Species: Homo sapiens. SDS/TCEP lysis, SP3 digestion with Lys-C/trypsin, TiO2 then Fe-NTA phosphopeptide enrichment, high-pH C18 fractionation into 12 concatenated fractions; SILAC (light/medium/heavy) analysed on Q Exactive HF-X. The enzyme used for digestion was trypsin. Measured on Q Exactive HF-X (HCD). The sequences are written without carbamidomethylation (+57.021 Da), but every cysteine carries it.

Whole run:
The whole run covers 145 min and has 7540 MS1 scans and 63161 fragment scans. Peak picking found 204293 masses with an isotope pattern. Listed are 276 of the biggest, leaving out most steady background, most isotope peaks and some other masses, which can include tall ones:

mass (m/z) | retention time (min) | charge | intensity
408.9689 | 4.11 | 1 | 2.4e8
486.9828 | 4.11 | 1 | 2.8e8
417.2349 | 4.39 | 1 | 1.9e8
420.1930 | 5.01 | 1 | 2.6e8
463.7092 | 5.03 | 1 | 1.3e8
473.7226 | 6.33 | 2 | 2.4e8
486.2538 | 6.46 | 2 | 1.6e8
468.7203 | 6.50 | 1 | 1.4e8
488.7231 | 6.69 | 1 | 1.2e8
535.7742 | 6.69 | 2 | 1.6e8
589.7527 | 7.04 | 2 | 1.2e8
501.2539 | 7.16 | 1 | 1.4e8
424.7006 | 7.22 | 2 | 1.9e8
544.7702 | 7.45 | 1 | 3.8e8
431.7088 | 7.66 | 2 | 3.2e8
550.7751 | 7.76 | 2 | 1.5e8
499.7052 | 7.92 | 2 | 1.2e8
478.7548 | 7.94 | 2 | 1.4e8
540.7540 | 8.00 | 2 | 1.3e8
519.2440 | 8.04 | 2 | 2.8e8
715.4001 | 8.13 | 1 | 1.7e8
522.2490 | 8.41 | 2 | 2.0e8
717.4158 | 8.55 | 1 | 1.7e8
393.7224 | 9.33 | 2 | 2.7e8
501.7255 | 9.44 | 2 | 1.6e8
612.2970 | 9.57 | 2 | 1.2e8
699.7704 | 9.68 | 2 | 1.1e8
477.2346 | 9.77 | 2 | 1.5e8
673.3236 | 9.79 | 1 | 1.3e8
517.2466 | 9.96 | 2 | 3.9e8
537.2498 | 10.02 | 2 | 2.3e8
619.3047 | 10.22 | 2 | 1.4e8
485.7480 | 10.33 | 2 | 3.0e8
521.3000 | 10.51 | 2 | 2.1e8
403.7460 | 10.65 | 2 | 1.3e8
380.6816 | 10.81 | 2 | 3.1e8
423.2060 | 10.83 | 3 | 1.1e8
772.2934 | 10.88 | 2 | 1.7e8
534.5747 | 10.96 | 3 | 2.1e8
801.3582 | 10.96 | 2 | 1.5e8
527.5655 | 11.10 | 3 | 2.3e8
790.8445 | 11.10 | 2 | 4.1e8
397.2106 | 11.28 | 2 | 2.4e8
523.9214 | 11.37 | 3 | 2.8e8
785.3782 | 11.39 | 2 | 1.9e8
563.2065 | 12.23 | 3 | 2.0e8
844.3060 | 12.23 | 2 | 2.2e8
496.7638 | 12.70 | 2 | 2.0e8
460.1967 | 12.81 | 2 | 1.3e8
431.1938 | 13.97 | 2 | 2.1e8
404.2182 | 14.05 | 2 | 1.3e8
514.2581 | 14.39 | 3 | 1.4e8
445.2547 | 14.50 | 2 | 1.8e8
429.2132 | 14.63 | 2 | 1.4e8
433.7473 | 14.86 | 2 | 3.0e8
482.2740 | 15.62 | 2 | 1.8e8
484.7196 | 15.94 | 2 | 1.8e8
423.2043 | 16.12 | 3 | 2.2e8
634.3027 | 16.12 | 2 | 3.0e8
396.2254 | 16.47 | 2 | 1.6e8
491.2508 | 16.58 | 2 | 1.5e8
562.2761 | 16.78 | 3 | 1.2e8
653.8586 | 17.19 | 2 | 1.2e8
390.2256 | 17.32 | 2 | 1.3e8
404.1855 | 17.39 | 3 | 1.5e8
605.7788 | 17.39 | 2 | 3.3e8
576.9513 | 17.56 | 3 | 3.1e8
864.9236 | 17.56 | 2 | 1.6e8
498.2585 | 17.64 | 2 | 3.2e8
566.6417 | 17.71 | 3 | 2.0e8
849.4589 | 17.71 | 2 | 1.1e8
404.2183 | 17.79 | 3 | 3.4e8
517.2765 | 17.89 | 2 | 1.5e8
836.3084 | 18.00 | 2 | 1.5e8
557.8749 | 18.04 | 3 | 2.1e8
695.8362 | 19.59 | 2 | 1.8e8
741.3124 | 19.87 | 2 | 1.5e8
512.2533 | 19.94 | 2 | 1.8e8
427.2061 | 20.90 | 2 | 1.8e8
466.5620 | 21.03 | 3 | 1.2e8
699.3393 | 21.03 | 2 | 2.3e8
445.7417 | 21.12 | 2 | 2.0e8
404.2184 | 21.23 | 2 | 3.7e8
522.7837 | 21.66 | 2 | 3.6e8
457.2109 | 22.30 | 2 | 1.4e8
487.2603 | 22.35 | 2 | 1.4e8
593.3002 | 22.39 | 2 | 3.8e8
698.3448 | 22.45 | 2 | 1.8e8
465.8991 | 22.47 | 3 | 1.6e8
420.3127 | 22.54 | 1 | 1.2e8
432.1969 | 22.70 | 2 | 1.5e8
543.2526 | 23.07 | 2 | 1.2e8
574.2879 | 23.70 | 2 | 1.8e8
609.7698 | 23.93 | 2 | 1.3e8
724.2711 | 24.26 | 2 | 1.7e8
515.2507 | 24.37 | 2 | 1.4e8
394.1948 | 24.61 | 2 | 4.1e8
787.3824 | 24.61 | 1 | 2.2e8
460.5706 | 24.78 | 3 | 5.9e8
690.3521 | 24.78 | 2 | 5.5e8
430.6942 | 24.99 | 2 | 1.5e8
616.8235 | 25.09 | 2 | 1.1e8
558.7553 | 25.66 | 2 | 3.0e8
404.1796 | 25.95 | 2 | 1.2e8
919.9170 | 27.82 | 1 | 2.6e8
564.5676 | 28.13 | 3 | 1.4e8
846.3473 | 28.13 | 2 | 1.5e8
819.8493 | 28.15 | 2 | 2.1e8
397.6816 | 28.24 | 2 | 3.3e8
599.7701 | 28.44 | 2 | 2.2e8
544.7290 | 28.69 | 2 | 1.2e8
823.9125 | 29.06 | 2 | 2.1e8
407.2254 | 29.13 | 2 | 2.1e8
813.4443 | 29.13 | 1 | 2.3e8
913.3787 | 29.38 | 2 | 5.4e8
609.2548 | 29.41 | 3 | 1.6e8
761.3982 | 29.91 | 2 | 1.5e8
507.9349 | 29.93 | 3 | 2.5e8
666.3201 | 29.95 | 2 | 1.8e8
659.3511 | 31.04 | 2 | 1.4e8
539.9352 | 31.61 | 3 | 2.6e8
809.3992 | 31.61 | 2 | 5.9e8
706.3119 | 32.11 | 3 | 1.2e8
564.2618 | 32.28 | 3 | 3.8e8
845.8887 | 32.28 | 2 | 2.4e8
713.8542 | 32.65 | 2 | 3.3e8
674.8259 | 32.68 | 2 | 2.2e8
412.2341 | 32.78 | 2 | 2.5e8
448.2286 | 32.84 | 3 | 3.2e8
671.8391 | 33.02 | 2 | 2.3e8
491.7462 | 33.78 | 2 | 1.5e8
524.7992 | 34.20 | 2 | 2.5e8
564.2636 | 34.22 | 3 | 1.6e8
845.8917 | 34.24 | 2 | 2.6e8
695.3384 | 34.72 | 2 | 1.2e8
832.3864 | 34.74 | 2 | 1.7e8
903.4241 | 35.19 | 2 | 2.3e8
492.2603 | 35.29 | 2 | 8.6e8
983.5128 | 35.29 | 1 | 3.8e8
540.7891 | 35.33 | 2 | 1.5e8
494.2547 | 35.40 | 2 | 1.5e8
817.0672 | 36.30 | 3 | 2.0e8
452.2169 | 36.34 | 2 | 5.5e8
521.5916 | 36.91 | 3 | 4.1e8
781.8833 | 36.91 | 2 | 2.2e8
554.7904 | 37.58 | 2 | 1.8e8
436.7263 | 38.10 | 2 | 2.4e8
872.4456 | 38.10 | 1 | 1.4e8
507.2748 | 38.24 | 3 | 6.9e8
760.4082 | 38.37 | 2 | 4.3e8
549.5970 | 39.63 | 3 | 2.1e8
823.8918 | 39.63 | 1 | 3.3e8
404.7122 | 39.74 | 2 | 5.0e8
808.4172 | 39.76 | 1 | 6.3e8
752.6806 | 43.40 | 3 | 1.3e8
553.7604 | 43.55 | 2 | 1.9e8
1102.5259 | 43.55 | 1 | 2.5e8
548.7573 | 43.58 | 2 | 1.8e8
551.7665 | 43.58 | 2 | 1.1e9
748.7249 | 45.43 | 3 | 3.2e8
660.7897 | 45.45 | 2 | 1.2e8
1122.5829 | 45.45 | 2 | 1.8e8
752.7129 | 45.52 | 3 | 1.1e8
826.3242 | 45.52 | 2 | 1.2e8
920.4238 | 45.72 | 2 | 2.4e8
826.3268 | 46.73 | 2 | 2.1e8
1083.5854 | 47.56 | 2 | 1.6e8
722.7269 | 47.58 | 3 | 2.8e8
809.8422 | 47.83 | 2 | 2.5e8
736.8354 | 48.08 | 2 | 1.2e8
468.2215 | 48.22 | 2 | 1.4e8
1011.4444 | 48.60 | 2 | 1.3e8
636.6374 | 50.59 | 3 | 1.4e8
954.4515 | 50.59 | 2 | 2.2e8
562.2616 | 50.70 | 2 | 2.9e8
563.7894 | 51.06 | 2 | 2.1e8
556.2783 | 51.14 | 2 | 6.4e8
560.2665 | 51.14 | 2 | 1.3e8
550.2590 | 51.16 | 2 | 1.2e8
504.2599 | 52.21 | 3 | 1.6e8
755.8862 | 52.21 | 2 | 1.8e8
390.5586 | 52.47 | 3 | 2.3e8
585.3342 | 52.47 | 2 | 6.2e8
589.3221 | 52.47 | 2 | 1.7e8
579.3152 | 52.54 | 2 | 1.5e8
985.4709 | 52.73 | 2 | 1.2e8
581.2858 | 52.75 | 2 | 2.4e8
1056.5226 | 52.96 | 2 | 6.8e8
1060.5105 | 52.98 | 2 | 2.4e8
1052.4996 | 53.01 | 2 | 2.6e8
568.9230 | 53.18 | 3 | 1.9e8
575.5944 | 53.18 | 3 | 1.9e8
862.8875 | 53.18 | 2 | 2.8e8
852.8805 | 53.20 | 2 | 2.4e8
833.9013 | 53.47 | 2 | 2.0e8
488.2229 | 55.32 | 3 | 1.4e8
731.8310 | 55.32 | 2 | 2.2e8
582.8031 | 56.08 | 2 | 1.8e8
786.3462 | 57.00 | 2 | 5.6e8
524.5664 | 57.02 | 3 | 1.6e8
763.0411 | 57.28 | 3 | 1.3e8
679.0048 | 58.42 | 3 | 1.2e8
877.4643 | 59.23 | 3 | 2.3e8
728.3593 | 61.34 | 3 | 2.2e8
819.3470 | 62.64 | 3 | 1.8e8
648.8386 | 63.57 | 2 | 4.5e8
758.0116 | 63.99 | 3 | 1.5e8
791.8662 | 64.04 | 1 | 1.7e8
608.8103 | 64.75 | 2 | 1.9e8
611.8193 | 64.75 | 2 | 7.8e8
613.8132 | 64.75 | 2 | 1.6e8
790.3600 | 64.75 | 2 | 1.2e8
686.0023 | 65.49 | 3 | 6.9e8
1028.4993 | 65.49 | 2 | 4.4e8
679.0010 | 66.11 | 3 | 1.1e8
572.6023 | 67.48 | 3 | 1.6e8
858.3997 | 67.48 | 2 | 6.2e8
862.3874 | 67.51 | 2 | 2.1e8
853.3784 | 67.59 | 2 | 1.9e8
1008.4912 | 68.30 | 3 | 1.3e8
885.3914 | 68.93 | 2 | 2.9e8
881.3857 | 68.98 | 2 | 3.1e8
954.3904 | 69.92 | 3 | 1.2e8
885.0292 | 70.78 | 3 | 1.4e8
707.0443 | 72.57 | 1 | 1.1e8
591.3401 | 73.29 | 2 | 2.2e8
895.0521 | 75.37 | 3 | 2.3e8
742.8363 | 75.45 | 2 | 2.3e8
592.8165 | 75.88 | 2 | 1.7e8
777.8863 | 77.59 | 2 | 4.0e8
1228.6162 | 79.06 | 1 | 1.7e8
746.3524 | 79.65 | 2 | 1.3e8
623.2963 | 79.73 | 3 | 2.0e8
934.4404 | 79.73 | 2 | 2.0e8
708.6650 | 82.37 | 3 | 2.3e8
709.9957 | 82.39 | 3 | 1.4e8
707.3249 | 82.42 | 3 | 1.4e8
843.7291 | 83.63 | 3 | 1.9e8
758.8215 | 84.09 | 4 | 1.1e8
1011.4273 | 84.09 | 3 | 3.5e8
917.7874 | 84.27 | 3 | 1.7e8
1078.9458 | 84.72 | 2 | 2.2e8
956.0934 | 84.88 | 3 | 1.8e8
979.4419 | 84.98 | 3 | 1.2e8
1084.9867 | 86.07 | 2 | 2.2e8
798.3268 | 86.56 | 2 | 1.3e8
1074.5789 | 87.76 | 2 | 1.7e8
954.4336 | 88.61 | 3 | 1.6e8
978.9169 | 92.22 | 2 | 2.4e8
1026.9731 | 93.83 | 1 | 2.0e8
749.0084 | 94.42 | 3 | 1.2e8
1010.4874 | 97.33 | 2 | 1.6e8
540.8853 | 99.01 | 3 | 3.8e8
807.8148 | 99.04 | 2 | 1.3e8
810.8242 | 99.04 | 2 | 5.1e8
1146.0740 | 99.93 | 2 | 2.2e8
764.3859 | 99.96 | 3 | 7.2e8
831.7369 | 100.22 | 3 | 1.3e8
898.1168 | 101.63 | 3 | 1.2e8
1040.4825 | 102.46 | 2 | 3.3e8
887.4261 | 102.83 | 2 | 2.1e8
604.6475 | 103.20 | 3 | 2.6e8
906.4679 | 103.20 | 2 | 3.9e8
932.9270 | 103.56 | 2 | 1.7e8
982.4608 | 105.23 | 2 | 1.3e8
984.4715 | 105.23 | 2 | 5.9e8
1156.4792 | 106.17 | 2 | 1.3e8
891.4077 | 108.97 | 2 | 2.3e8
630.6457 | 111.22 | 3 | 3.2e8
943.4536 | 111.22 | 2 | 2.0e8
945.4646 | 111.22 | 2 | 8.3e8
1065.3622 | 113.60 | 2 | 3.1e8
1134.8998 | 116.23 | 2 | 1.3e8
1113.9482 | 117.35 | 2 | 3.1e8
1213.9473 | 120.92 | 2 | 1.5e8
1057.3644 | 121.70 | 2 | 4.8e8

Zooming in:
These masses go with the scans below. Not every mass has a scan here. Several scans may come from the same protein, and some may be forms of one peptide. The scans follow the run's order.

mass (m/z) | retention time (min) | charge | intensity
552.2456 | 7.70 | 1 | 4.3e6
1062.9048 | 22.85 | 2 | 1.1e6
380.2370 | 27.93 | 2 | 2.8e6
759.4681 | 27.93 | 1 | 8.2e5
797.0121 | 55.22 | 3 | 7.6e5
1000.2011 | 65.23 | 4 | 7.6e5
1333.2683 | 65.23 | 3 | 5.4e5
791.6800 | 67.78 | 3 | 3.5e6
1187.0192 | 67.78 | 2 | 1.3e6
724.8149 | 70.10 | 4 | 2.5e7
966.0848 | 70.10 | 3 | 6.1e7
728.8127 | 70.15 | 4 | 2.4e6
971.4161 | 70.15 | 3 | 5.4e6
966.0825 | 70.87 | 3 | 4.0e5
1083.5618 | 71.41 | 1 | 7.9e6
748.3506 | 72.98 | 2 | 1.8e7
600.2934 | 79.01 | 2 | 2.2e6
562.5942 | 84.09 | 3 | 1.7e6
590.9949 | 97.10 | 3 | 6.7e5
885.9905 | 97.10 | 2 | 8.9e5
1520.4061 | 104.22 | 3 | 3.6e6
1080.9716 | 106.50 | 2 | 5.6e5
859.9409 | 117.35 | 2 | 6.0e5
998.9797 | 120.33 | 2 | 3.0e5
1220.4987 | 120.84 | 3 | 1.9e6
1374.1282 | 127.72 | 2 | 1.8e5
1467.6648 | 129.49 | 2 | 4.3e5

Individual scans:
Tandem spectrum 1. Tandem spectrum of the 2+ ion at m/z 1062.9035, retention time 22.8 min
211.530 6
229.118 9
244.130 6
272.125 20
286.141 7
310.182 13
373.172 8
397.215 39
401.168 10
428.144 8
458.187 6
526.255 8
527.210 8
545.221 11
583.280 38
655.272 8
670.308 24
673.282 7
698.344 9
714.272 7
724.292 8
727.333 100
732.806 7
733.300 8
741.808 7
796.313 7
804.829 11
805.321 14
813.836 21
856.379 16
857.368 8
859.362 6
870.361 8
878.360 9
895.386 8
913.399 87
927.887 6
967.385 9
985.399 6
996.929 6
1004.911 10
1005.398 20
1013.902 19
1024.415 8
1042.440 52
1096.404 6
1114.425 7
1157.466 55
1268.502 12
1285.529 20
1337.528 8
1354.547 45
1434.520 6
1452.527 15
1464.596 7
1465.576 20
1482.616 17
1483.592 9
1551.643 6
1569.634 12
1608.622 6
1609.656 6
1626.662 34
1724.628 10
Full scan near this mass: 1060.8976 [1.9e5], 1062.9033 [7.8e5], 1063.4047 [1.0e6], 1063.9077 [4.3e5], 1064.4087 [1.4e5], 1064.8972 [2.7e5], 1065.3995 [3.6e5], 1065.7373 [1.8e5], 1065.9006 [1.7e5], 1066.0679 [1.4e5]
Peptide matches: {"GDVEGSQS[Phospho]QDEGEGSGESER[Label:13C(6)]": 0.99}
Peak identities:
ion	m/z
internal VE	229.118
a3	244.130
b3	272.125
internal VEG	286.141
y2	310.182
a4	373.172
y3	397.215
b4	401.168
b5	458.187
y4	526.255
b6-H2O	527.210
b6	545.221
y5	583.280
b7-H2O	655.272
y6	670.308
b7	673.282
y7	727.333
y14-H3PO4 2+	741.808
y16-H3PO4 2+	813.836
y8	856.379
b9-H3PO4	870.361
y17-H3PO4 2+	878.360
y9-H2O	895.386
y9	913.399
y18-H3PO4 2+	927.887
b10-H3PO4	985.399
p-H3PO4 2+	1013.902
y10	1042.440
b11-H3PO4	1114.425
y11	1157.466
y12-NH3	1268.502
y12	1285.529
y13-H3PO4	1354.547
y13-H2O	1434.520
y13	1452.527
y14-H3PO4	1482.616
y15-H3PO4	1569.634
y16-H3PO4	1626.662
y16	1724.628

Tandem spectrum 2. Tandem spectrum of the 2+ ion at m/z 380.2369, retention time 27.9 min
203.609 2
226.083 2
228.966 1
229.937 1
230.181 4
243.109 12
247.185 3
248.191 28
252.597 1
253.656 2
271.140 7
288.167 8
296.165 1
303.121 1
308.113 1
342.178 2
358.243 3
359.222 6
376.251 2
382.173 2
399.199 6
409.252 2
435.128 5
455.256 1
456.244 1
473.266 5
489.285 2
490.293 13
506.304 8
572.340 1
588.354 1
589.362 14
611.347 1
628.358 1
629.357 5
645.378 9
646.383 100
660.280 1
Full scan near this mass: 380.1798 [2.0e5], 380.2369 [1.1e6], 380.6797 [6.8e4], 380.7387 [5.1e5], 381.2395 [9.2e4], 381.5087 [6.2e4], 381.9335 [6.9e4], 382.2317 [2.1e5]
Peptide matches: {"IGVNQPK[Label:2H(4)]": 0.99}
Peak identities:
ion	m/z
y2-H2O	230.181
internal NQ	243.109
y2	248.191
internal GVN	271.140
internal VNQ	342.178
y3-NH3	359.222
y3	376.251
internal GVNQ	399.199
y4-NH3	473.266
y4	490.293
y5-NH3	572.340
y5	589.362
y6-NH3	629.357
y6	646.383

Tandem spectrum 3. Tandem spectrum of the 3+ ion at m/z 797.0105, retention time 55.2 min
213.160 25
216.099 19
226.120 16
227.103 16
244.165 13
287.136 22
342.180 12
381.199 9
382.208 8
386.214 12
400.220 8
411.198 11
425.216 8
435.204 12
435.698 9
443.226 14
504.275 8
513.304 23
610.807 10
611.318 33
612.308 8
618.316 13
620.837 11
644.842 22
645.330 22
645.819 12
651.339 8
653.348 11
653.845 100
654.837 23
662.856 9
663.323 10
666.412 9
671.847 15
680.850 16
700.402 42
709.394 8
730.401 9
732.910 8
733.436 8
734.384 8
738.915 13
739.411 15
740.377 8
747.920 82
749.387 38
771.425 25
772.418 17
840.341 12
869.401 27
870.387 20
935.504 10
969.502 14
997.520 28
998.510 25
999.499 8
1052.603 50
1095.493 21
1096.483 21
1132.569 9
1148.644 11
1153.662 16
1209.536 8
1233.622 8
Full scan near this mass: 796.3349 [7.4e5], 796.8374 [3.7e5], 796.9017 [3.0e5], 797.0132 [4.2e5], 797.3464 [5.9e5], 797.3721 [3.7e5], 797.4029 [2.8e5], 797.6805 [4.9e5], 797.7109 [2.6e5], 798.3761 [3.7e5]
Peptide matches: {"VLSQALNGDS[Phospho]DSEDM[Oxidation]LNSEHK[Label:2H(4)]": 0.75, "VLSQALNGDSDS[Phospho]EDM[Oxidation]LNSEHK[Label:2H(4)]": 0.05, "another sequence or form": 0.20}
Peak identities, assuming the first:
ion	m/z
b2	213.160
y3-NH3	400.220
y4	504.275
y5	618.316
b7-NH3	709.394
y15-H3PO4 2+	840.341
y20-H3PO4 2+	1096.483
y10	1209.536

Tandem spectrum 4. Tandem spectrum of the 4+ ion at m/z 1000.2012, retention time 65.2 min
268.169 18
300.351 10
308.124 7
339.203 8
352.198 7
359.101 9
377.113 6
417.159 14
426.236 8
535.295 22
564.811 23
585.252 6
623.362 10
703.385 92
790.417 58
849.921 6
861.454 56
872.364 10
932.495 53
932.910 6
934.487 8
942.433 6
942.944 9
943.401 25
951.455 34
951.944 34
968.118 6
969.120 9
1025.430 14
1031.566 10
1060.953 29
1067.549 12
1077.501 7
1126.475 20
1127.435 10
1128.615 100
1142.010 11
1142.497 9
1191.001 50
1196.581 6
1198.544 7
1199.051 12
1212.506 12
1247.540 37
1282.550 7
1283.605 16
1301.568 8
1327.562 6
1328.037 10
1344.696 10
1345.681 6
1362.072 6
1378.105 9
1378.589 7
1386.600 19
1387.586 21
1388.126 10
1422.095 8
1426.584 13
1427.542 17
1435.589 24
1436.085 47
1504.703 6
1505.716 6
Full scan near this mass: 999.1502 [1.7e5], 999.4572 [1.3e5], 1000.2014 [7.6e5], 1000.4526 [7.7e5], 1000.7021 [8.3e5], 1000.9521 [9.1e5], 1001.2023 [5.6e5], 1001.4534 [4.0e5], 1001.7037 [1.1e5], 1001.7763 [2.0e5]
Peptide matches: {"SR[Label:13C(6)]S[Phospho]PASAEAPGDSGER[Label:13C(6)]SEGEAMEICSEPVAASPAPAGER[Label:13C(6)]": 0.85, "another sequence or form": 0.15}
Peak identities:
ion	m/z
internal PVAA	339.203
y7 2+	352.198
internal CSE-H2O	359.101
internal CSE	377.113
b3	417.159
internal PVAAS	426.236
y5	535.295
y12 2+	564.811
b5	585.252
y7	703.385
y8	790.417
y9	861.454
b8	872.364
y10	932.495
b9	943.401
b20 2+	1025.430
y11	1031.566
b21 2+	1060.953
b22 2+	1126.475
y12	1128.615
b23-H3PO4 2+	1142.010
b23 2+	1191.001
b24-H3PO4 2+	1198.544
b24-H3PO4 2+ isotope	1199.051
b12	1212.506
b24 2+	1247.540
b25 2+	1327.562
y14	1344.696
b26-H2O 2+	1362.072
b27-H3PO4 2+	1386.600
b27-H2O 2+	1426.584
b27 2+	1435.589
b27 2+ isotope	1436.085
y15	1504.703
y15 isotope	1505.716

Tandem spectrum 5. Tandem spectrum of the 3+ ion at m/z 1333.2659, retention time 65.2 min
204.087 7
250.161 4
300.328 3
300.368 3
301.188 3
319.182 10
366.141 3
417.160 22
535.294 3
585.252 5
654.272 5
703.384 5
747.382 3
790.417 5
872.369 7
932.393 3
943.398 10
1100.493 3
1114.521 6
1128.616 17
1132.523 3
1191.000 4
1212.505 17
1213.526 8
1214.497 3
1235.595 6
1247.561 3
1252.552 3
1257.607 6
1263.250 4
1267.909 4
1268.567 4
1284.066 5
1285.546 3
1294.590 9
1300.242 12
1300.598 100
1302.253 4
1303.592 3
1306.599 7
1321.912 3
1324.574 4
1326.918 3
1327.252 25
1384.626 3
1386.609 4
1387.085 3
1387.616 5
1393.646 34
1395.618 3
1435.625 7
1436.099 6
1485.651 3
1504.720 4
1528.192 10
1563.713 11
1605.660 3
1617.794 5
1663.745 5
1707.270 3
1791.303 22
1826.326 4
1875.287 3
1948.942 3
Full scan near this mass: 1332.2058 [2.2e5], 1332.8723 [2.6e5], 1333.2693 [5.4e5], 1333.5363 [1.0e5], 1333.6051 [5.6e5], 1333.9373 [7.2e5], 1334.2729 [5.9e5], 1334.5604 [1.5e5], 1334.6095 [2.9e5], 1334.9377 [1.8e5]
The same neutral mass as scan 4, at another charge and at about the same time. The peaks in common include that scan's b9, b12, b23 2+, y5, y7, y8, y12 and y15.
Peptide matches: {"SR[Label:13C(6)]S[Phospho]PASAEAPGDSGER[Label:13C(6)]SEGEAMEICSEPVAASPAPAGER[Label:13C(6)]": 0.90}
Peak identities:
ion	m/z
b2	250.161
b3-H3PO4	319.182
b3	417.160
y5	535.294
b5	585.252
b6-H2O	654.272
y7	703.384
y8	790.417
b8	872.369
b18 2+	932.393
b9	943.398
b12-H3PO4	1114.521
y12	1128.616
y22 2+	1132.523
b23 2+	1191.000
b12	1212.505
p-H3PO4 3+	1300.598
p-H2O 3+	1327.252
y27-H2O 2+	1384.626
b27-H3PO4 2+	1386.609
b15-H3PO4	1387.616
y27 2+	1393.646
y15	1504.720
y30 2+	1528.192
y31 2+	1563.713
y16	1617.794
y33 2+	1663.745
y34 2+	1707.270
y36 2+	1791.303
y19	1948.942

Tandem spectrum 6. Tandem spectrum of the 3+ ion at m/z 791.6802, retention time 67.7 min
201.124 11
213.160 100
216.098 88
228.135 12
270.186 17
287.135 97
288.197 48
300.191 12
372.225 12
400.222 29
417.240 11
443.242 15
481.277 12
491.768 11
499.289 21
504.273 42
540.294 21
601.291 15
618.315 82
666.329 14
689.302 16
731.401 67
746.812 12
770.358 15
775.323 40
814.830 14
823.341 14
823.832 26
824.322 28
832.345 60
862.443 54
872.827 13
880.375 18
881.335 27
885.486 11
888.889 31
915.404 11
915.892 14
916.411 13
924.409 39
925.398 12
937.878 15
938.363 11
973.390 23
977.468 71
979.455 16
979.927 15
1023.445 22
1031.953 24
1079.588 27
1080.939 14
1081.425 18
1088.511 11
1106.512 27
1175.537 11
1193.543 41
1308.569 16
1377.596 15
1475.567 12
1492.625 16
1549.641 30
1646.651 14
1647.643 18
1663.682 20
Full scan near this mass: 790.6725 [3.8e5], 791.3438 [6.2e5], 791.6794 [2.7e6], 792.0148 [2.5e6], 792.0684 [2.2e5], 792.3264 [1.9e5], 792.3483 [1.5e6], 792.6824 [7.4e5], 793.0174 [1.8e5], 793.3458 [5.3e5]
Peptide matches: {"VLSQALNGDS[Phospho]DSEDMLNSEHK[Label:2H(4)]": 0.98}
Peak identities:
ion	m/z
internal LS	201.124
b2	213.160
internal SQ	216.098
internal LN	228.135
y2-H2O	270.186
internal SQA	287.135
y2	288.197
b3	300.191
internal LSQA	400.222
y3	417.240
b5-H2O	481.277
b5	499.289
y4	504.273
y5-NH3	601.291
y5	618.315
y12-H3PO4 2+	689.302
y6	731.401
y13-H3PO4 2+	746.812
y14-H3PO4 2+	775.323
y15-H3PO4 2+	832.345
y7	862.443
y15-NH3 2+	872.827
y15 2+	881.335
y16-H3PO4 2+	888.889
y17-H3PO4 2+	924.409
y16 2+	937.878
y17 2+	973.390
y8	977.468
y19-H3PO4 2+	1031.953
y19 2+	1080.939
y9	1106.512
y10-H2O	1175.537
y10	1193.543
y11	1308.569
y12-H3PO4	1377.596
y12	1475.567
y13-H3PO4	1492.625
y14-H3PO4	1549.641
y15-H3PO4	1663.682

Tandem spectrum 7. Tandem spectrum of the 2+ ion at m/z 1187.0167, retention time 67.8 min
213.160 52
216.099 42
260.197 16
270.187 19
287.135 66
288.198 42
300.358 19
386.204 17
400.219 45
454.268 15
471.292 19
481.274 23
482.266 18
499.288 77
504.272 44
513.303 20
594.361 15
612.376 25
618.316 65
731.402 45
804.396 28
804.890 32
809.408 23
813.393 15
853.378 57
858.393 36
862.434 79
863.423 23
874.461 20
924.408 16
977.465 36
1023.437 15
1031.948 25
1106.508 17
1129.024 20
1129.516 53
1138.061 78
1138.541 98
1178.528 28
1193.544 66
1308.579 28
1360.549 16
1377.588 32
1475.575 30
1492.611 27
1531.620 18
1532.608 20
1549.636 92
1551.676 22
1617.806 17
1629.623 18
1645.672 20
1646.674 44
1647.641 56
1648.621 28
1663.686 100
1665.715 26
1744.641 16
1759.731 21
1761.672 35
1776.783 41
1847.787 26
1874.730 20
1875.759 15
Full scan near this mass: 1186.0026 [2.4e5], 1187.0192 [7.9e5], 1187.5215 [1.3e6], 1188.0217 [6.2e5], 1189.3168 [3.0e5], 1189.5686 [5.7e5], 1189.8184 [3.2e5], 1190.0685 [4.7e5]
The same neutral mass as scan 6, at another charge and at about the same time. Recurring here: scan 6's y5, y6, y7, y8, y9, y10, y11 and y12.
Peptide matches: {"VLSQALNGDS[Phospho]DSEDMLNSEHK[Label:2H(4)]": 0.99}
Peak identities:
ion	m/z
b2	213.160
internal SQ	216.099
y2-H2O	270.187
internal SQA	287.135
y2	288.198
y3-NH3	400.219
a5	471.292
b5-H2O	481.274
b5-NH3	482.266
b5	499.288
y4	504.272
b6-H2O	594.361
b6	612.376
y5	618.316
y6	731.402
y7	862.434
y17-H3PO4 2+	924.408
y8	977.465
y19-H3PO4 2+	1031.948
y9	1106.508
y10	1193.544
y11	1308.579
y12-H3PO4	1377.588
y12	1475.575
y13-H3PO4	1492.611
y14-H3PO4	1549.636
y14-H2O	1629.623
y14	1647.641
y15-H3PO4	1663.686
y15-NH3	1744.641
y15	1761.672
y16-H3PO4	1776.783
y17-H3PO4	1847.787
y16	1874.730

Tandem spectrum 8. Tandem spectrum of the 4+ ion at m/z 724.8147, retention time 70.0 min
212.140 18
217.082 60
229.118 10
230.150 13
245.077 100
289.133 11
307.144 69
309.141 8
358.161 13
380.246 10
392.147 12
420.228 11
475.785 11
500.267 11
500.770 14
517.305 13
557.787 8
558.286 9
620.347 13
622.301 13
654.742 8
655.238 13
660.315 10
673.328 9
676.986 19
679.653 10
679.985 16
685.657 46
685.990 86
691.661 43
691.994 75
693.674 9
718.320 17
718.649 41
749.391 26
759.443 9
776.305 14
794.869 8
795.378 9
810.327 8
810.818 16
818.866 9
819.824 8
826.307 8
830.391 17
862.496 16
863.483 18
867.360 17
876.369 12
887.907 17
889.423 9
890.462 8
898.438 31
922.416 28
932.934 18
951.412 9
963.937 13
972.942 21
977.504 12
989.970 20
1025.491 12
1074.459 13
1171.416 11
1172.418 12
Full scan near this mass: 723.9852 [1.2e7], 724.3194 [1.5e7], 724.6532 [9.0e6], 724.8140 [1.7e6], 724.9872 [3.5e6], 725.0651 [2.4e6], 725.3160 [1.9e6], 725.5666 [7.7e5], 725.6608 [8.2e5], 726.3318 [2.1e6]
Peptide matches: {"DEIDEFANS[Phospho]PSEDK[Label:2H(4)]EESMEIHATGK[Label:2H(4)]": 0.85, "another sequence or form": 0.15}
Peak identities:
ion	m/z
a2	217.082
b2	245.077
b3	358.161
y4	380.246
internal DEF	392.147
y5	517.305
y16-H2O 2+	889.423
y16 2+	898.438
y9	977.504
y18-H3PO4 2+	989.970
y19-H3PO4 2+	1025.491

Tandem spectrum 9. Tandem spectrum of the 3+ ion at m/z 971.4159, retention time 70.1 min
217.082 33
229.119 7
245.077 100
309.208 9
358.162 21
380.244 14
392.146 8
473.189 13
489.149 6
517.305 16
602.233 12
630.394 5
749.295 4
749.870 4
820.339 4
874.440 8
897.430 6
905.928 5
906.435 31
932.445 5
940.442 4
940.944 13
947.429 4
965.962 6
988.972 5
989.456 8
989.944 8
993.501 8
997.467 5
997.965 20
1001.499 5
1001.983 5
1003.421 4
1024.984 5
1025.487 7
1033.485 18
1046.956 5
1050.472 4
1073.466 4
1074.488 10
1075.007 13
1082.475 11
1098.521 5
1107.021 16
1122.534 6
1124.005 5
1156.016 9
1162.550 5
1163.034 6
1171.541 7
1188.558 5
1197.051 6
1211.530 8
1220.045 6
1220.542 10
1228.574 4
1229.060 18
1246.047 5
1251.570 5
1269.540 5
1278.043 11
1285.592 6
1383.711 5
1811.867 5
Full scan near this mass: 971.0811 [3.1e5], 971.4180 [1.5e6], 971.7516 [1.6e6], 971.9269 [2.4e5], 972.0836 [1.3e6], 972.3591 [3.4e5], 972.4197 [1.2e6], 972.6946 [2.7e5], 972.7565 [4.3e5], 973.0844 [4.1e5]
Relative to scan 8, this peptide measures about 16.00 Da heavier. Shared peaks include that scan's b2, b3, y4 and y5. Shifted by that mass, divided by the ion's charge: scan 8's y9 to 993.501, y16 2+ to 906.435.
Peptide matches: {"DEIDEFANS[Phospho]PSEDK[Label:2H(4)]EESM[Oxidation]EIHATGK[Label:2H(4)]": 0.98}
Peak identities:
ion	m/z
a2	217.082
internal ID	229.119
b2	245.077
y3	309.208
b3	358.162
y4	380.244
internal DEF	392.146
b4	473.189
y5	517.305
b5	602.233
y6	630.394
b6	749.295
y13 2+	749.870
b7	820.339
y16-CH4SO 2+	874.440
y16-H2O 2+	897.430
y16 2+	906.435
y17-H3PO4 2+	940.944
y9	993.501
y18-H3PO4 2+	997.965
y19-H3PO4 2+	1033.485
y18 2+	1046.956
y19-CH4SO 2+	1050.472
y19-H2O 2+	1073.466
y19 2+	1082.475
y20-H3PO4 2+	1107.021
y10	1122.534
y20-CH4SO 2+	1124.005
y20 2+	1156.016
y21-H3PO4 2+	1171.541
y21-H2O 2+	1211.530
y22-H3PO4 2+	1229.060
y22-CH4SO 2+	1246.047
y22-NH3 2+	1269.540
y22 2+	1278.043
y23-H3PO4 2+	1285.592
y12	1383.711
y16	1811.867

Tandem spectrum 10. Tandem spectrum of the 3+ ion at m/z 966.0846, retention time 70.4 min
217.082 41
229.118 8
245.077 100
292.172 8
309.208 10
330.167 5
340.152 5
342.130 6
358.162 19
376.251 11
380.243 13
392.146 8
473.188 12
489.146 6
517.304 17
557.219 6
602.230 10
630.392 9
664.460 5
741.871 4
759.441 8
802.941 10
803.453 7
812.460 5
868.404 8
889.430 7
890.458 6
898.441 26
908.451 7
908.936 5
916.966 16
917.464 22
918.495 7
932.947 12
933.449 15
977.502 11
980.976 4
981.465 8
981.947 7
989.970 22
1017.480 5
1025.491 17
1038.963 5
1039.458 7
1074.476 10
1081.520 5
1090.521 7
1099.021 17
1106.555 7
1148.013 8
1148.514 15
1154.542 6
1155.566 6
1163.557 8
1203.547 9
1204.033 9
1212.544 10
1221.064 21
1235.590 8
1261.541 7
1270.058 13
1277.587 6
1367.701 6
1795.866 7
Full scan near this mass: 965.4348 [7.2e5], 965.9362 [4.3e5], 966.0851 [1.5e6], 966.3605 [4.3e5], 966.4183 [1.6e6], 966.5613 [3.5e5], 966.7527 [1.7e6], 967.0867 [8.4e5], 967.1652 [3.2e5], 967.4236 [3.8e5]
Same neutral mass as scan 8, in a different charge state and at about the same time. Recurring here: that scan's b2, b3, y4, y5, y9 and y16 2+.
Peptide matches: {"DEIDEFANS[Phospho]PSEDK[Label:2H(4)]EESMEIHATGK[Label:2H(4)]": 0.98}
Peak identities:
ion	m/z
a2	217.082
internal ID	229.118
b2	245.077
y3	309.208
a3	330.167
b3-H2O	340.152
b3	358.162
y4	380.243
internal DEF	392.146
b4	473.188
y5	517.304
b5	602.230
y6	630.392
y13 2+	741.871
y7	759.441
y16-H2O 2+	889.430
y8	890.458
y16 2+	898.441
y17-H3PO4 2+	932.947
y17-H3PO4 2+ isotope	933.449
y9	977.502
y17 2+	981.947
y18-H3PO4 2+	989.970
y19-H3PO4 2+	1025.491
y18 2+	1038.963
y18 2+ isotope	1039.458
y19 2+	1074.476
y20-H3PO4 2+	1099.021
y10	1106.555
y20 2+	1148.013
y20 2+ isotope	1148.514
y21-H3PO4 2+	1163.557
y21-H2O 2+	1203.547
y21-NH3 2+	1204.033
y21 2+	1212.544
y22-H3PO4 2+	1221.064
y11	1235.590
y22-NH3 2+	1261.541
y22 2+	1270.058
y23-H3PO4 2+	1277.587
y12	1367.701
y16	1795.866

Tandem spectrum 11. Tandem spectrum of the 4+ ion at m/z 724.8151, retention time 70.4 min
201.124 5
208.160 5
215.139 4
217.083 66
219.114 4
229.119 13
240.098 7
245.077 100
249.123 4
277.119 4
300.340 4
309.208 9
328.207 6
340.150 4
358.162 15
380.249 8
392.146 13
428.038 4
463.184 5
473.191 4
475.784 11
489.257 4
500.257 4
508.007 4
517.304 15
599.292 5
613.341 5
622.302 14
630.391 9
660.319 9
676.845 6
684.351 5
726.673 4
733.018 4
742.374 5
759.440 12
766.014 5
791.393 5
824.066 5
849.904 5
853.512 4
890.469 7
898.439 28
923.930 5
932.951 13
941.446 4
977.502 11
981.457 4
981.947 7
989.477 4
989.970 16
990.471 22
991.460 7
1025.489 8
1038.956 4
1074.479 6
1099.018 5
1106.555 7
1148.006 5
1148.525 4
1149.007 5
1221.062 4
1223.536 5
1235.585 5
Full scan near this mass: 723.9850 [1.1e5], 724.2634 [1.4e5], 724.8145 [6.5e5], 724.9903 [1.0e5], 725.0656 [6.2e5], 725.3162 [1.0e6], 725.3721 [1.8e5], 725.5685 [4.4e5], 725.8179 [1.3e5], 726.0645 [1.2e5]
Same neutral mass as scan 10, at another charge and at about the same time. Recurring here: that scan's y9, y10, y11, y16 2+, y17 2+, y18 2+, y19 2+ and y20 2+.
Peptide matches: {"DEIDEFANS[Phospho]PSEDK[Label:2H(4)]EESMEIHATGK[Label:2H(4)]": 0.99}
Peak identities:
ion	m/z
internal ID-CO	201.124
y2	208.160
a2	217.083
internal FA	219.114
internal ID	229.119
b2	245.077
internal EF-CO	249.123
internal EF	277.119
y3	309.208
b3-H2O	340.150
b3	358.162
y4	380.249
internal DEF	392.146
internal DEFA	463.184
b4	473.191
y9 2+	489.257
y5	517.304
y16 3+	599.292
y6	630.391
y12 2+	684.351
y7	759.440
y15 2+	849.904
y8	890.469
y16 2+	898.439
y17-H3PO4 2+	932.951
y9	977.502
y17 2+	981.947
y18-H3PO4 2+	989.970
y18-H3PO4 2+ isotope	990.471
y19-H3PO4 2+	1025.489
y18 2+	1038.956
y19 2+	1074.479
y20-H3PO4 2+	1099.018
y10	1106.555
y20 2+	1148.006
y22-H3PO4 2+	1221.062
y11	1235.585

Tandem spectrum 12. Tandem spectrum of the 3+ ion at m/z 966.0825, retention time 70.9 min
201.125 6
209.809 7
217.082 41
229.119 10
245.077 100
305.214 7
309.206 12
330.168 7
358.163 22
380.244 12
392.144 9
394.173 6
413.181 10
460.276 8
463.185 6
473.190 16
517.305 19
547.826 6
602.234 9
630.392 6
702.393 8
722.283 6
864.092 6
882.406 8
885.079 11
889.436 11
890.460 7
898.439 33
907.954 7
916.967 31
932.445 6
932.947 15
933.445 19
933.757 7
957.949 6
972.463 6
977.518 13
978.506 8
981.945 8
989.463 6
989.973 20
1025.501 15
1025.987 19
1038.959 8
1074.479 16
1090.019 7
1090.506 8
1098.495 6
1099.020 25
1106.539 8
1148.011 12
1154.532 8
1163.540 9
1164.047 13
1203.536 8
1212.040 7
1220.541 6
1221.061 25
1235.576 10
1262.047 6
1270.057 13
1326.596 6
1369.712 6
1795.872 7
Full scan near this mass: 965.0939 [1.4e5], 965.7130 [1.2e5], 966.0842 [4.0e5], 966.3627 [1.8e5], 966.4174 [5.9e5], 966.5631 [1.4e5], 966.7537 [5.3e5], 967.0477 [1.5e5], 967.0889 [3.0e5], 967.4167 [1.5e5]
The same neutral mass as scan 8, in a different charge state. Recurring here: that scan's b2, b3, y4, y5, y9 and y16 2+.
Peptide matches: {"DEIDEFANS[Phospho]PSEDK[Label:2H(4)]EESMEIHATGK[Label:2H(4)]": 0.98}
Peak identities:
ion	m/z
internal ID-CO	201.125
a2	217.082
internal ID	229.119
b2	245.077
y3	309.206
a3	330.168
b3	358.163
y4	380.244
internal DEF	392.144
internal DEFA	463.185
b4	473.190
y5	517.305
b5	602.234
y6	630.392
y16-H2O 2+	889.436
y8	890.460
y16 2+	898.439
y17-H3PO4 2+	932.947
y17-H3PO4 2+ isotope	933.445
y9	977.518
y17 2+	981.945
y18-H3PO4 2+	989.973
y19-H3PO4 2+	1025.501
y18 2+	1038.959
y19 2+	1074.479
y20-H3PO4 2+	1099.020
y10	1106.539
y20 2+	1148.011
y21-H3PO4 2+	1163.540
y21-H3PO4 2+ isotope	1164.047
y21-H2O 2+	1203.536
y22-H3PO4 2+	1221.061
y11	1235.576
y22 2+	1270.057
y23 2+	1326.596
y16	1795.872

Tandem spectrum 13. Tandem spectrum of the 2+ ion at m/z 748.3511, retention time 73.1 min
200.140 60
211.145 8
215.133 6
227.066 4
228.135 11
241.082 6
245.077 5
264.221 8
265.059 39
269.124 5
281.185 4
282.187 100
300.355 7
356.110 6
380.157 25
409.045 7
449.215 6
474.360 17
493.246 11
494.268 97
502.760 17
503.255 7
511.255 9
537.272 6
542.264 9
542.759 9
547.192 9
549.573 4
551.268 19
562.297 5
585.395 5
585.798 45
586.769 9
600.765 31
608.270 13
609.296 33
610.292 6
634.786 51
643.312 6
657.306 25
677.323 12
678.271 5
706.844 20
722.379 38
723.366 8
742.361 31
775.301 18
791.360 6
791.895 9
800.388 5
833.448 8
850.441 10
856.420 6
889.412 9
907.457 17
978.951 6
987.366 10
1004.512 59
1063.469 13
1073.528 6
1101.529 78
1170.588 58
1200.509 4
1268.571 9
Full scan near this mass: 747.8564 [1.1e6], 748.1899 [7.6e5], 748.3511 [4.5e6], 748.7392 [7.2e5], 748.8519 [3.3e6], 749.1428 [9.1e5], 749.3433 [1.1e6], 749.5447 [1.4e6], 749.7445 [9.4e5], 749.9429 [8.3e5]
Peptide matches: {"NIPS[Phospho]PGQLDPDTR[Label:13C(6)]": 0.99}
Peak identities:
ion	m/z
a2	200.140
internal IP	211.145
b2	228.135
internal PS[Phospho]	265.059
y2	282.187
y4	494.268
y9 2+	502.760
internal PGQLD	511.255
y10-H3PO4 2+	537.272
internal PS[Phospho]PGQ	547.192
y11-H3PO4 2+	585.798
y5	609.296
y11 2+	634.786
y6	722.379
y7	850.441
y8	907.457
y9	1004.512
y10-H3PO4	1073.528
y11-H3PO4	1170.588
y11	1268.571

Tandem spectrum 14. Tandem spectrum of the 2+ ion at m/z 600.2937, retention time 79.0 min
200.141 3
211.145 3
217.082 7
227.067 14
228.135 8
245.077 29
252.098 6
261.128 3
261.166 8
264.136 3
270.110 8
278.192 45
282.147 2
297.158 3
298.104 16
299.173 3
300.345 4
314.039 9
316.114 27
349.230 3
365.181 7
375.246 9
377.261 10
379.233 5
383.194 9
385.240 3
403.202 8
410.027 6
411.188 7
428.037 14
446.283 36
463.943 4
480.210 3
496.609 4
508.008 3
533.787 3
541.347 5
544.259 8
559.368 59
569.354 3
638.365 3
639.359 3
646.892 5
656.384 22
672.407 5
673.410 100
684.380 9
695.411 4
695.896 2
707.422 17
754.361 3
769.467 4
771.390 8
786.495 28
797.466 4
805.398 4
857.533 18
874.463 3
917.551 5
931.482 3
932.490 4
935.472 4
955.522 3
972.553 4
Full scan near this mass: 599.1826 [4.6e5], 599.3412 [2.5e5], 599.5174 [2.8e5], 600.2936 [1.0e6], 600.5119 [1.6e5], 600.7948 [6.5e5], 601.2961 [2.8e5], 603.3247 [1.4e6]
Peptide matches: {"EDALNLS[Phospho]VPR[Label:13C(6)]": 0.99}
Peak identities:
ion	m/z
internal LN-CO	200.141
a2	217.082
b2-H2O	227.067
internal LN	228.135
b2	245.077
y2-NH3	261.166
y2	278.192
b3-H2O	298.104
internal ALN	299.173
b3	316.114
y3	377.261
b4-H2O	411.188
y4-H3PO4	446.283
y4	544.259
y5-H3PO4	559.368
y6-H3PO4	673.410
y6-NH3	754.361
y6	771.390
y7-H3PO4	786.495
y8-H3PO4	857.533
y9-H3PO4	972.553

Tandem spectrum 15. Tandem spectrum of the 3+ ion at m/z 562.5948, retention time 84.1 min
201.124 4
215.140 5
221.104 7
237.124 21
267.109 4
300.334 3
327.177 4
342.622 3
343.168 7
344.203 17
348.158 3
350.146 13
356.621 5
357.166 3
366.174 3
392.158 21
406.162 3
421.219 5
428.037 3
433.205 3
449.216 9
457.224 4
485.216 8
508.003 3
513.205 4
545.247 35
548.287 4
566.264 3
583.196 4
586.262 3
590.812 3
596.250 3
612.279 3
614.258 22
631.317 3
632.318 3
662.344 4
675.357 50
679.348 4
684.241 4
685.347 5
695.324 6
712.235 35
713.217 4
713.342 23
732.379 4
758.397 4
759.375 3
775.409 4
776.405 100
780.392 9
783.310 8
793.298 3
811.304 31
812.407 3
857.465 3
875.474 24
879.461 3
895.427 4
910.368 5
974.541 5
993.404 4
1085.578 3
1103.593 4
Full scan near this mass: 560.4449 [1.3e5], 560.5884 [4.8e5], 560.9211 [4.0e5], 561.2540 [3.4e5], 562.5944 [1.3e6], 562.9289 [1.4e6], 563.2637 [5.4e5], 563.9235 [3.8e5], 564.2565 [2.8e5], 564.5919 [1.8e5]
Peptide matches: unidentified

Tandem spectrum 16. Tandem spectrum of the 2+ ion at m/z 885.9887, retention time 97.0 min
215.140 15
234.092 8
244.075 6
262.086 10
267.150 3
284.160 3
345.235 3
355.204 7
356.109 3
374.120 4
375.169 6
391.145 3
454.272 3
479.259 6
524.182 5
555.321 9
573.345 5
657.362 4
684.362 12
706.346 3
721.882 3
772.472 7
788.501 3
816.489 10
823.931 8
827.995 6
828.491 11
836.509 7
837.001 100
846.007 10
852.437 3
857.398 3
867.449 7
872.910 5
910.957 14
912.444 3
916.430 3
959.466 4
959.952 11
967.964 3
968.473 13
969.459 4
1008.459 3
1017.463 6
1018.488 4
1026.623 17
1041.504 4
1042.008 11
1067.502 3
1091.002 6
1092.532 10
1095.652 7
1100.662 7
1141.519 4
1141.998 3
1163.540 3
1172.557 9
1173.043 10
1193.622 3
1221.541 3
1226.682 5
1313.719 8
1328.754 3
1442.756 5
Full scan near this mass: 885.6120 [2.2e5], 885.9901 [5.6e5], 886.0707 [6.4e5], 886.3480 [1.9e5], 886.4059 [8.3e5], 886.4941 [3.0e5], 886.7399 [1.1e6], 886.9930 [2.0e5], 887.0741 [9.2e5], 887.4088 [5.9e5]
Peptide matches: {"R[Label:13C(6)]LS[Phospho]LDIQSPPNIGLR[Label:13C(6)]": 0.30, "another sequence or form": 0.70}
Peak identities:
ion	m/z
b3-H3PO4	345.235
internal PPNIG	479.259
b5-H3PO4	573.345
y7	772.472
p-H3PO4 2+	837.001
y10	1100.662
b10	1193.622
y12	1328.754

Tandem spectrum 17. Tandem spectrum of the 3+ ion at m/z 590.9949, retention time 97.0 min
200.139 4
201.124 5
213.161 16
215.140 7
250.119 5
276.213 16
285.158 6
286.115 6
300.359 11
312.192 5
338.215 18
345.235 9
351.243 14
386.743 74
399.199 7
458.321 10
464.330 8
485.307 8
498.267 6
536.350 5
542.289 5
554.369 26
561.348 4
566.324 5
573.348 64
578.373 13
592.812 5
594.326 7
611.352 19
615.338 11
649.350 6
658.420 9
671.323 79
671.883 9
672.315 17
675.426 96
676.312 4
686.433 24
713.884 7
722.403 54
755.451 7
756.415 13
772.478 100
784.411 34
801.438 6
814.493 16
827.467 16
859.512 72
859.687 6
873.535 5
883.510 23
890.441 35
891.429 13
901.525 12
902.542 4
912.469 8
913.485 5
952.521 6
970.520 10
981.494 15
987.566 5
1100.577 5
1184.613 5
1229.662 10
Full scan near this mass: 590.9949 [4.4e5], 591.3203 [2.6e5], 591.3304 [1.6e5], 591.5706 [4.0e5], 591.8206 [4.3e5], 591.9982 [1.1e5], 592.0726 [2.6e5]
Peptide matches: {"R[Label:13C(6)]LS[Phospho]LDIQSPPNIGLR[Label:13C(6)]": 0.99}
Peak identities:
ion	m/z
b2	276.213
internal NIG	285.158
y6 2+	338.215
b3-H3PO4	345.235
y3	351.243
y7 2+	386.743
b4-H3PO4	458.321
y4	464.330
y5-NH3	561.348
b5-H3PO4	573.348
y5	578.373
b5	671.323
y6	675.426
b6-H3PO4	686.433
y7-NH3	755.451
a6	756.415
y7	772.478
b6	784.411
b7-H3PO4	814.493
y8	859.512
b8-H3PO4	901.525
b7	912.469
b8-H2O	981.494
y9	987.566

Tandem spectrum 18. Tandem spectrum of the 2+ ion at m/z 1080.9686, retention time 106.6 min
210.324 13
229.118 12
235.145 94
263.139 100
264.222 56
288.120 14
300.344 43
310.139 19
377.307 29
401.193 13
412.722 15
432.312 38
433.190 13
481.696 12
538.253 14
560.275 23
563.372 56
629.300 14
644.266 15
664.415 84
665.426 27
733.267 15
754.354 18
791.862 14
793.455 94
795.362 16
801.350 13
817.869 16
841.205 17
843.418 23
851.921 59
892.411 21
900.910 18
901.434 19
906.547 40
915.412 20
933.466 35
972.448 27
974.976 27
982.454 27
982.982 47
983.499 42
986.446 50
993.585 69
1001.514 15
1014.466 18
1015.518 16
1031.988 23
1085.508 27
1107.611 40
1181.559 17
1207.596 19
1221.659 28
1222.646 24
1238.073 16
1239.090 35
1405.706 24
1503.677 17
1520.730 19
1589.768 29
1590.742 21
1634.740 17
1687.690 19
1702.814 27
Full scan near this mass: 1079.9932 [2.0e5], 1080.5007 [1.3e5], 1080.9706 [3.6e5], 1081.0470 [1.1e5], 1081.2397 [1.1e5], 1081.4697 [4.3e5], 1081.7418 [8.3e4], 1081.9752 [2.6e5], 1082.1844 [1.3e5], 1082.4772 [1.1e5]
Peptide matches: {"VYLS[Phospho]DS[Phospho]DNNSLETGEILK[Label:2H(4)]": 0.99}
Peak identities:
ion	m/z
a2	235.145
b2	263.139
y2	264.222
internal ETG	288.120
y3	377.307
b5-H3PO4	560.275
y5	563.372
y6	664.415
y7	793.455
y14-NH3 2+	801.350
y16-H3PO4 2+	900.910
y8	906.547
y17-H3PO4 2+	982.454
y9	993.585
p-H3PO4 2+	1031.988
y10	1107.611
y11	1221.659
y13-H3PO4	1405.706
y13	1503.677
y14-H3PO4	1520.730

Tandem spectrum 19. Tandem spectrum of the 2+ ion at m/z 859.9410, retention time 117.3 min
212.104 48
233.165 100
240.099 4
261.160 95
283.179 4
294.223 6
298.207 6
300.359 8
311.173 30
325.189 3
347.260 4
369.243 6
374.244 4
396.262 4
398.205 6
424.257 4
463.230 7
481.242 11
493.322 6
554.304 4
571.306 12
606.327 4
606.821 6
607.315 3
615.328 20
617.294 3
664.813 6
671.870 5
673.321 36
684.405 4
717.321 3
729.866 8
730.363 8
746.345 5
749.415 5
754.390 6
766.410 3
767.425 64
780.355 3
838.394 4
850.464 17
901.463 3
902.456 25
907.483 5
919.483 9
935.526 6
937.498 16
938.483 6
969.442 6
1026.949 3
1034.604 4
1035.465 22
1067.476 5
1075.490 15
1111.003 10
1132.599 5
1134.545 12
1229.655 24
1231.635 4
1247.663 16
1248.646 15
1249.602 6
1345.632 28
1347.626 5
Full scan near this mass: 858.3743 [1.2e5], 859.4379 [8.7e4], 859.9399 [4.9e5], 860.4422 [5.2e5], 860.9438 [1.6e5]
Peptide matches: {"FILPNVST[Phospho]PVSDAFK[Label:2H(4)]": 0.90, "FILPNVS[Phospho]TPVSDAFK[Label:2H(4)]": 0.10}
Peak identities, assuming the first:
ion	m/z
internal PN	212.104
a2	233.165
b2	261.160
y2	298.207
internal PNV	311.173
internal LPN	325.189
y3	369.243
b3	374.244
internal PNVS	398.205
internal LPNV	424.257
y5	571.306
internal PVSDAF	617.294
y12-NH3 2+	664.813
y12 2+	673.321
b6	684.405
y13 2+	729.866
y13 2+ isotope	730.363
y7-H2O	749.415
y7	767.425
y8-H3PO4	850.464
y9-H3PO4	937.498
y9	1035.465
y10	1134.545
y12-H3PO4	1247.663
y12	1345.632

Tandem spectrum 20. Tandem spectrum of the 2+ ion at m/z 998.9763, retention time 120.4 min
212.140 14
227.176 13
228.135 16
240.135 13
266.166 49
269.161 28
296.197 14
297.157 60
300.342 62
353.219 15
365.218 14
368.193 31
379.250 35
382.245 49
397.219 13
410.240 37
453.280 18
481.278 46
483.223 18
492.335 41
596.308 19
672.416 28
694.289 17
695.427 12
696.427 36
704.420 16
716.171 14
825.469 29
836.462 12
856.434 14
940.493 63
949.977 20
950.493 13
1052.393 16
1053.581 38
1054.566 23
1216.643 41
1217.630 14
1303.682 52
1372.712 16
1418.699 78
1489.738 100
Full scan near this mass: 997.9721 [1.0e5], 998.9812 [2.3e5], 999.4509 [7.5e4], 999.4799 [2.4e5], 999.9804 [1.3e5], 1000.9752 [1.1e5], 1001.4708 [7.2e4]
Peptide matches: {"LGGS[Phospho]LADSYLDEGFLLDK[Label:2H(4)]": 0.99}
Peak identities:
ion	m/z
internal LL	227.176
b3	228.135
y2	266.166
b4-H3PO4	297.157
y3	379.250
b5-H3PO4	410.240
b6-H3PO4	481.278
y4	492.335
b7-H3PO4	596.308
b7	694.289
y6	696.427
y7	825.469
y8	940.493
y9	1053.581
y10	1216.643
y11	1303.682
y12	1418.699
y13	1489.738

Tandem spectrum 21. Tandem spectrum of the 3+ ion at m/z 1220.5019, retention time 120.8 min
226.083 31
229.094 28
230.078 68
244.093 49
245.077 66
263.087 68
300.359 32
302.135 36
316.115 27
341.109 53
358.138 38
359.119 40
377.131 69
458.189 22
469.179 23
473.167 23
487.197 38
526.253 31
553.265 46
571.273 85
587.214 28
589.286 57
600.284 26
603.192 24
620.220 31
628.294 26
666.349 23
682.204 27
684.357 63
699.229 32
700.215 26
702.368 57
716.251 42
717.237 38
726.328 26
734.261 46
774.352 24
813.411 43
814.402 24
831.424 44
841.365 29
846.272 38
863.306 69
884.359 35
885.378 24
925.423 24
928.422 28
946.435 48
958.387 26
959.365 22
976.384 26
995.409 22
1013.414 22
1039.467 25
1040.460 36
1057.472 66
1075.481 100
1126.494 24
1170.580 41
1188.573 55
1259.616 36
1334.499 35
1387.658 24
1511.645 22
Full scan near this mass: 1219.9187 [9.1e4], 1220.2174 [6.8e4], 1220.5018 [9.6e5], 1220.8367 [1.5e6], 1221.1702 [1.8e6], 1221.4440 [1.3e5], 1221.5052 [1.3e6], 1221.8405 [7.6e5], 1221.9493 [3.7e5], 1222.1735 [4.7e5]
Peptide matches: {"TAESSLLEDEIAQGEELDS[Phospho]LDGGDEIENNENDE": 0.99}
Peak identities:
ion	m/z
internal EN-H2O	226.083
internal NN	229.094
internal ND	230.078
internal EN	244.093
y2-H2O	245.077
y2	263.087
b3	302.135
internal GEE	316.115
internal ENN	358.138
y3-H2O	359.119
y3	377.131
b5-H2O	458.189
internal NEND	473.167
b6-H2O	571.273
b6	589.286
y5-NH3	603.192
y5	620.220
b7-H2O	684.357
b7	702.368
y6-H2O	716.251
y6-NH3	717.237
y6	734.261
b8-H2O	813.411
b8	831.424
y7-NH3	846.272
y7	863.306
b9-H2O	928.422
b9	946.435
y8-H2O	958.387
y8-NH3	959.365
y8	976.384
b10-H2O	1057.472
b10	1075.481
b11	1188.573
b12	1259.616
y12	1334.499
b13	1387.658

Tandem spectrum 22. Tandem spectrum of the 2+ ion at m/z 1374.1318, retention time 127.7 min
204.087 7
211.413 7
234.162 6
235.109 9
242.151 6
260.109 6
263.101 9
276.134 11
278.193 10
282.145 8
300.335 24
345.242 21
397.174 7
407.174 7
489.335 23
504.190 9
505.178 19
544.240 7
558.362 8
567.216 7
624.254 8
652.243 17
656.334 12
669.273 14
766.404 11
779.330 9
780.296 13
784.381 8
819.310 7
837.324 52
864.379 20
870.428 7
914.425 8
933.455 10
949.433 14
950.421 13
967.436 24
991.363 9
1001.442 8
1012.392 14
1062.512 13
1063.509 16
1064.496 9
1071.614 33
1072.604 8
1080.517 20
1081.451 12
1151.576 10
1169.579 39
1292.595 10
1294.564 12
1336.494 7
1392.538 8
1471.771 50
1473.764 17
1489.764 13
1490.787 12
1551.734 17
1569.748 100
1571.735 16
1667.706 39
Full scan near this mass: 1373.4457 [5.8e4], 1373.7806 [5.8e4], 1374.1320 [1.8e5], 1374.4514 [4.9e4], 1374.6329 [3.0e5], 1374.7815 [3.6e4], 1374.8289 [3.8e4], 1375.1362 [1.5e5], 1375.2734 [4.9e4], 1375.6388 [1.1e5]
Peptide matches: {"QMFDFQGLIPGYT[Phospho]PTTVDS[Phospho]PLQK[Label:2H(4)]": 0.85, "another sequence or form": 0.15}
Peak identities:
ion	m/z
internal FD-CO	235.109
internal LQ	242.151
b2	260.109
internal FD	263.101
internal FQ	276.134
b3	407.174
y4	489.335
b4-H2O	504.190
b4-NH3	505.178
y5-H3PO4	558.362
b5-NH3	652.243
y5	656.334
b5	669.273
b6-NH3	780.296
b7-NH3	837.324
y7	870.428
b8-H2O	949.433
b8	967.436
b9-H2O	1062.512
b9-H2O isotope	1063.509
b9	1080.517
y10-H2O	1151.576
y10	1169.579
y14-H3PO4	1569.748

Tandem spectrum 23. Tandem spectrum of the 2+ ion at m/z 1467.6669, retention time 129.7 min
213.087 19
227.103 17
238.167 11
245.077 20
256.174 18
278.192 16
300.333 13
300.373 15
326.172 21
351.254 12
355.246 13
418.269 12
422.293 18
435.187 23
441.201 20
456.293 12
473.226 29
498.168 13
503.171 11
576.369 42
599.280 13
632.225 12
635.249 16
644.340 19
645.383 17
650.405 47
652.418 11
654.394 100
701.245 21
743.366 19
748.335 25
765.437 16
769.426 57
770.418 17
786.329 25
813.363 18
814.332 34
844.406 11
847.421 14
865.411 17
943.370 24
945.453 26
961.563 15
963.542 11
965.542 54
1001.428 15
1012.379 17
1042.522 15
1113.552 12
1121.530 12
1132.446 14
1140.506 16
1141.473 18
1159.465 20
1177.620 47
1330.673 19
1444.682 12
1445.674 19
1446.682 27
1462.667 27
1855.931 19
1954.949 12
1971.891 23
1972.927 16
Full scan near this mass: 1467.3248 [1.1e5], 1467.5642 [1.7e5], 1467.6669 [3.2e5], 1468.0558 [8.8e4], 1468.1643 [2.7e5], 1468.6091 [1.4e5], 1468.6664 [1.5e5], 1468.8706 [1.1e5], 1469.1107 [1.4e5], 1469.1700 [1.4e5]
Peptide matches: {"SFAELSMVGQAS[Phospho]ISGSEDITTS[Phospho]PQLSK[Label:2H(4)]": 0.40, "SFAELSMVGQASIS[Phospho]GSEDITTS[Phospho]PQLSK[Label:2H(4)]": 0.40, "SFAELSMVGQASISGS[Phospho]EDITTS[Phospho]PQLSK[Label:2H(4)]": 0.10}
Peak identities, assuming the first:
ion	m/z
y2	238.167
y3	351.254
b4	435.187
y5	576.369
y6-H3PO4	645.383
y6	743.366
b7-H2O	748.335
y7	844.406
b8	865.411
y8	945.453
b11	1121.530
y13	1446.682
y19-H3PO4	1971.891

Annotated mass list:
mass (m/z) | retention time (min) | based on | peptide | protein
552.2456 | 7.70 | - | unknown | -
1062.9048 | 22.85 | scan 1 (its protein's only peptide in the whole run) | GDVEGSQS[Phospho]QDEGEGSGESER[Label:13C(6)] | SMC3 (rests on one peptide)
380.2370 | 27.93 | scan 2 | IGVNQPK[Label:2H(4)] | CCT2
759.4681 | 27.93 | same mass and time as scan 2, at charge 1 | IGVNQPK[Label:2H(4)] | CCT2
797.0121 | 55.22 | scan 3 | VLSQALNGDS[Phospho]DSEDM[Oxidation]LNSEHK[Label:2H(4)] (uncertain) | BRWD1, if the peptide is right
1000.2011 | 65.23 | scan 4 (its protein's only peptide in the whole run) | SR[Label:13C(6)]S[Phospho]PASAEAPGDSGER[Label:13C(6)]SEGEAMEICSEPVAASPAPAGER[Label:13C(6)] | ZNF511 (rests on one peptide)
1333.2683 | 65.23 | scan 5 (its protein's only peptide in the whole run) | SR[Label:13C(6)]S[Phospho]PASAEAPGDSGER[Label:13C(6)]SEGEAMEICSEPVAASPAPAGER[Label:13C(6)] | ZNF511 (rests on one peptide)
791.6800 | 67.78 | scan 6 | VLSQALNGDS[Phospho]DSEDMLNSEHK[Label:2H(4)] | BRWD1
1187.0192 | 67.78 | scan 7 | VLSQALNGDS[Phospho]DSEDMLNSEHK[Label:2H(4)] | BRWD1
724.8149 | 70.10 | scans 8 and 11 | DEIDEFANS[Phospho]PSEDK[Label:2H(4)]EESMEIHATGK[Label:2H(4)] | CHD7
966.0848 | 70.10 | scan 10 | DEIDEFANS[Phospho]PSEDK[Label:2H(4)]EESMEIHATGK[Label:2H(4)] | CHD7
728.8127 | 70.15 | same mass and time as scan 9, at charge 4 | DEIDEFANS[Phospho]PSEDK[Label:2H(4)]EESM[Oxidation]EIHATGK[Label:2H(4)] | CHD7
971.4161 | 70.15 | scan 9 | DEIDEFANS[Phospho]PSEDK[Label:2H(4)]EESM[Oxidation]EIHATGK[Label:2H(4)] | CHD7
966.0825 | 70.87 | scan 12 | DEIDEFANS[Phospho]PSEDK[Label:2H(4)]EESMEIHATGK[Label:2H(4)] | CHD7
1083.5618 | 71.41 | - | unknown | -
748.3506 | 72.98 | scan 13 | NIPS[Phospho]PGQLDPDTR[Label:13C(6)] | CHD7
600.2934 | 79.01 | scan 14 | EDALNLS[Phospho]VPR[Label:13C(6)] | CHD7
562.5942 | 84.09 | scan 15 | unknown | -
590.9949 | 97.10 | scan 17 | R[Label:13C(6)]LS[Phospho]LDIQSPPNIGLR[Label:13C(6)] | BRWD1
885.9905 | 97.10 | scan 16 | R[Label:13C(6)]LS[Phospho]LDIQSPPNIGLR[Label:13C(6)] (only a guess) | BRWD1, if the peptide is right
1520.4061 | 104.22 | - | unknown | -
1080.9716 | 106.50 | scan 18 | VYLS[Phospho]DS[Phospho]DNNSLETGEILK[Label:2H(4)] | BRWD1
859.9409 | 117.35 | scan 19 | FILPNVST[Phospho]PVSDAFK[Label:2H(4)] (site uncertain) | CHD7
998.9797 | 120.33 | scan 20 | LGGS[Phospho]LADSYLDEGFLLDK[Label:2H(4)] | CCT2
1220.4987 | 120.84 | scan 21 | TAESSLLEDEIAQGEELDS[Phospho]LDGGDEIENNENDE | CHD7
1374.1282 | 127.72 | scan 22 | QMFDFQGLIPGYT[Phospho]PTTVDS[Phospho]PLQK[Label:2H(4)] | CHD7
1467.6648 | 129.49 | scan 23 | SFAELSMVGQAS[Phospho]ISGSEDITTS[Phospho]PQLSK[Label:2H(4)] (site uncertain) | CHD7

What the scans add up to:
- Scans 2 and 20: 2 peptides of T-complex protein 1 subunit beta (CCT2, P78371). These scans cover residues 205-222 and 224-230 of its 535 residues.
- Scans 6, 7, 17 and 18: 3 peptides of Bromodomain and WD repeat-containing protein 1 (BRWD1, Q9NSI6). These scans cover residues 694-708, 1602-1619 and 2009-2029 of its 2320 residues. Scans 3 and 16 may belong here too.
- Scans 8, 9, 10, 11, 12, 13, 14, 19, 21, 22 and 23: 7 peptides of Chromodomain-helicase-DNA-binding protein 7 (CHD7, Q9P2D1). These scans cover residues 1866-1890, 2338-2360, 2362-2398, 2465-2479, 2556-2568 and 2965-2997 of its 2997 residues.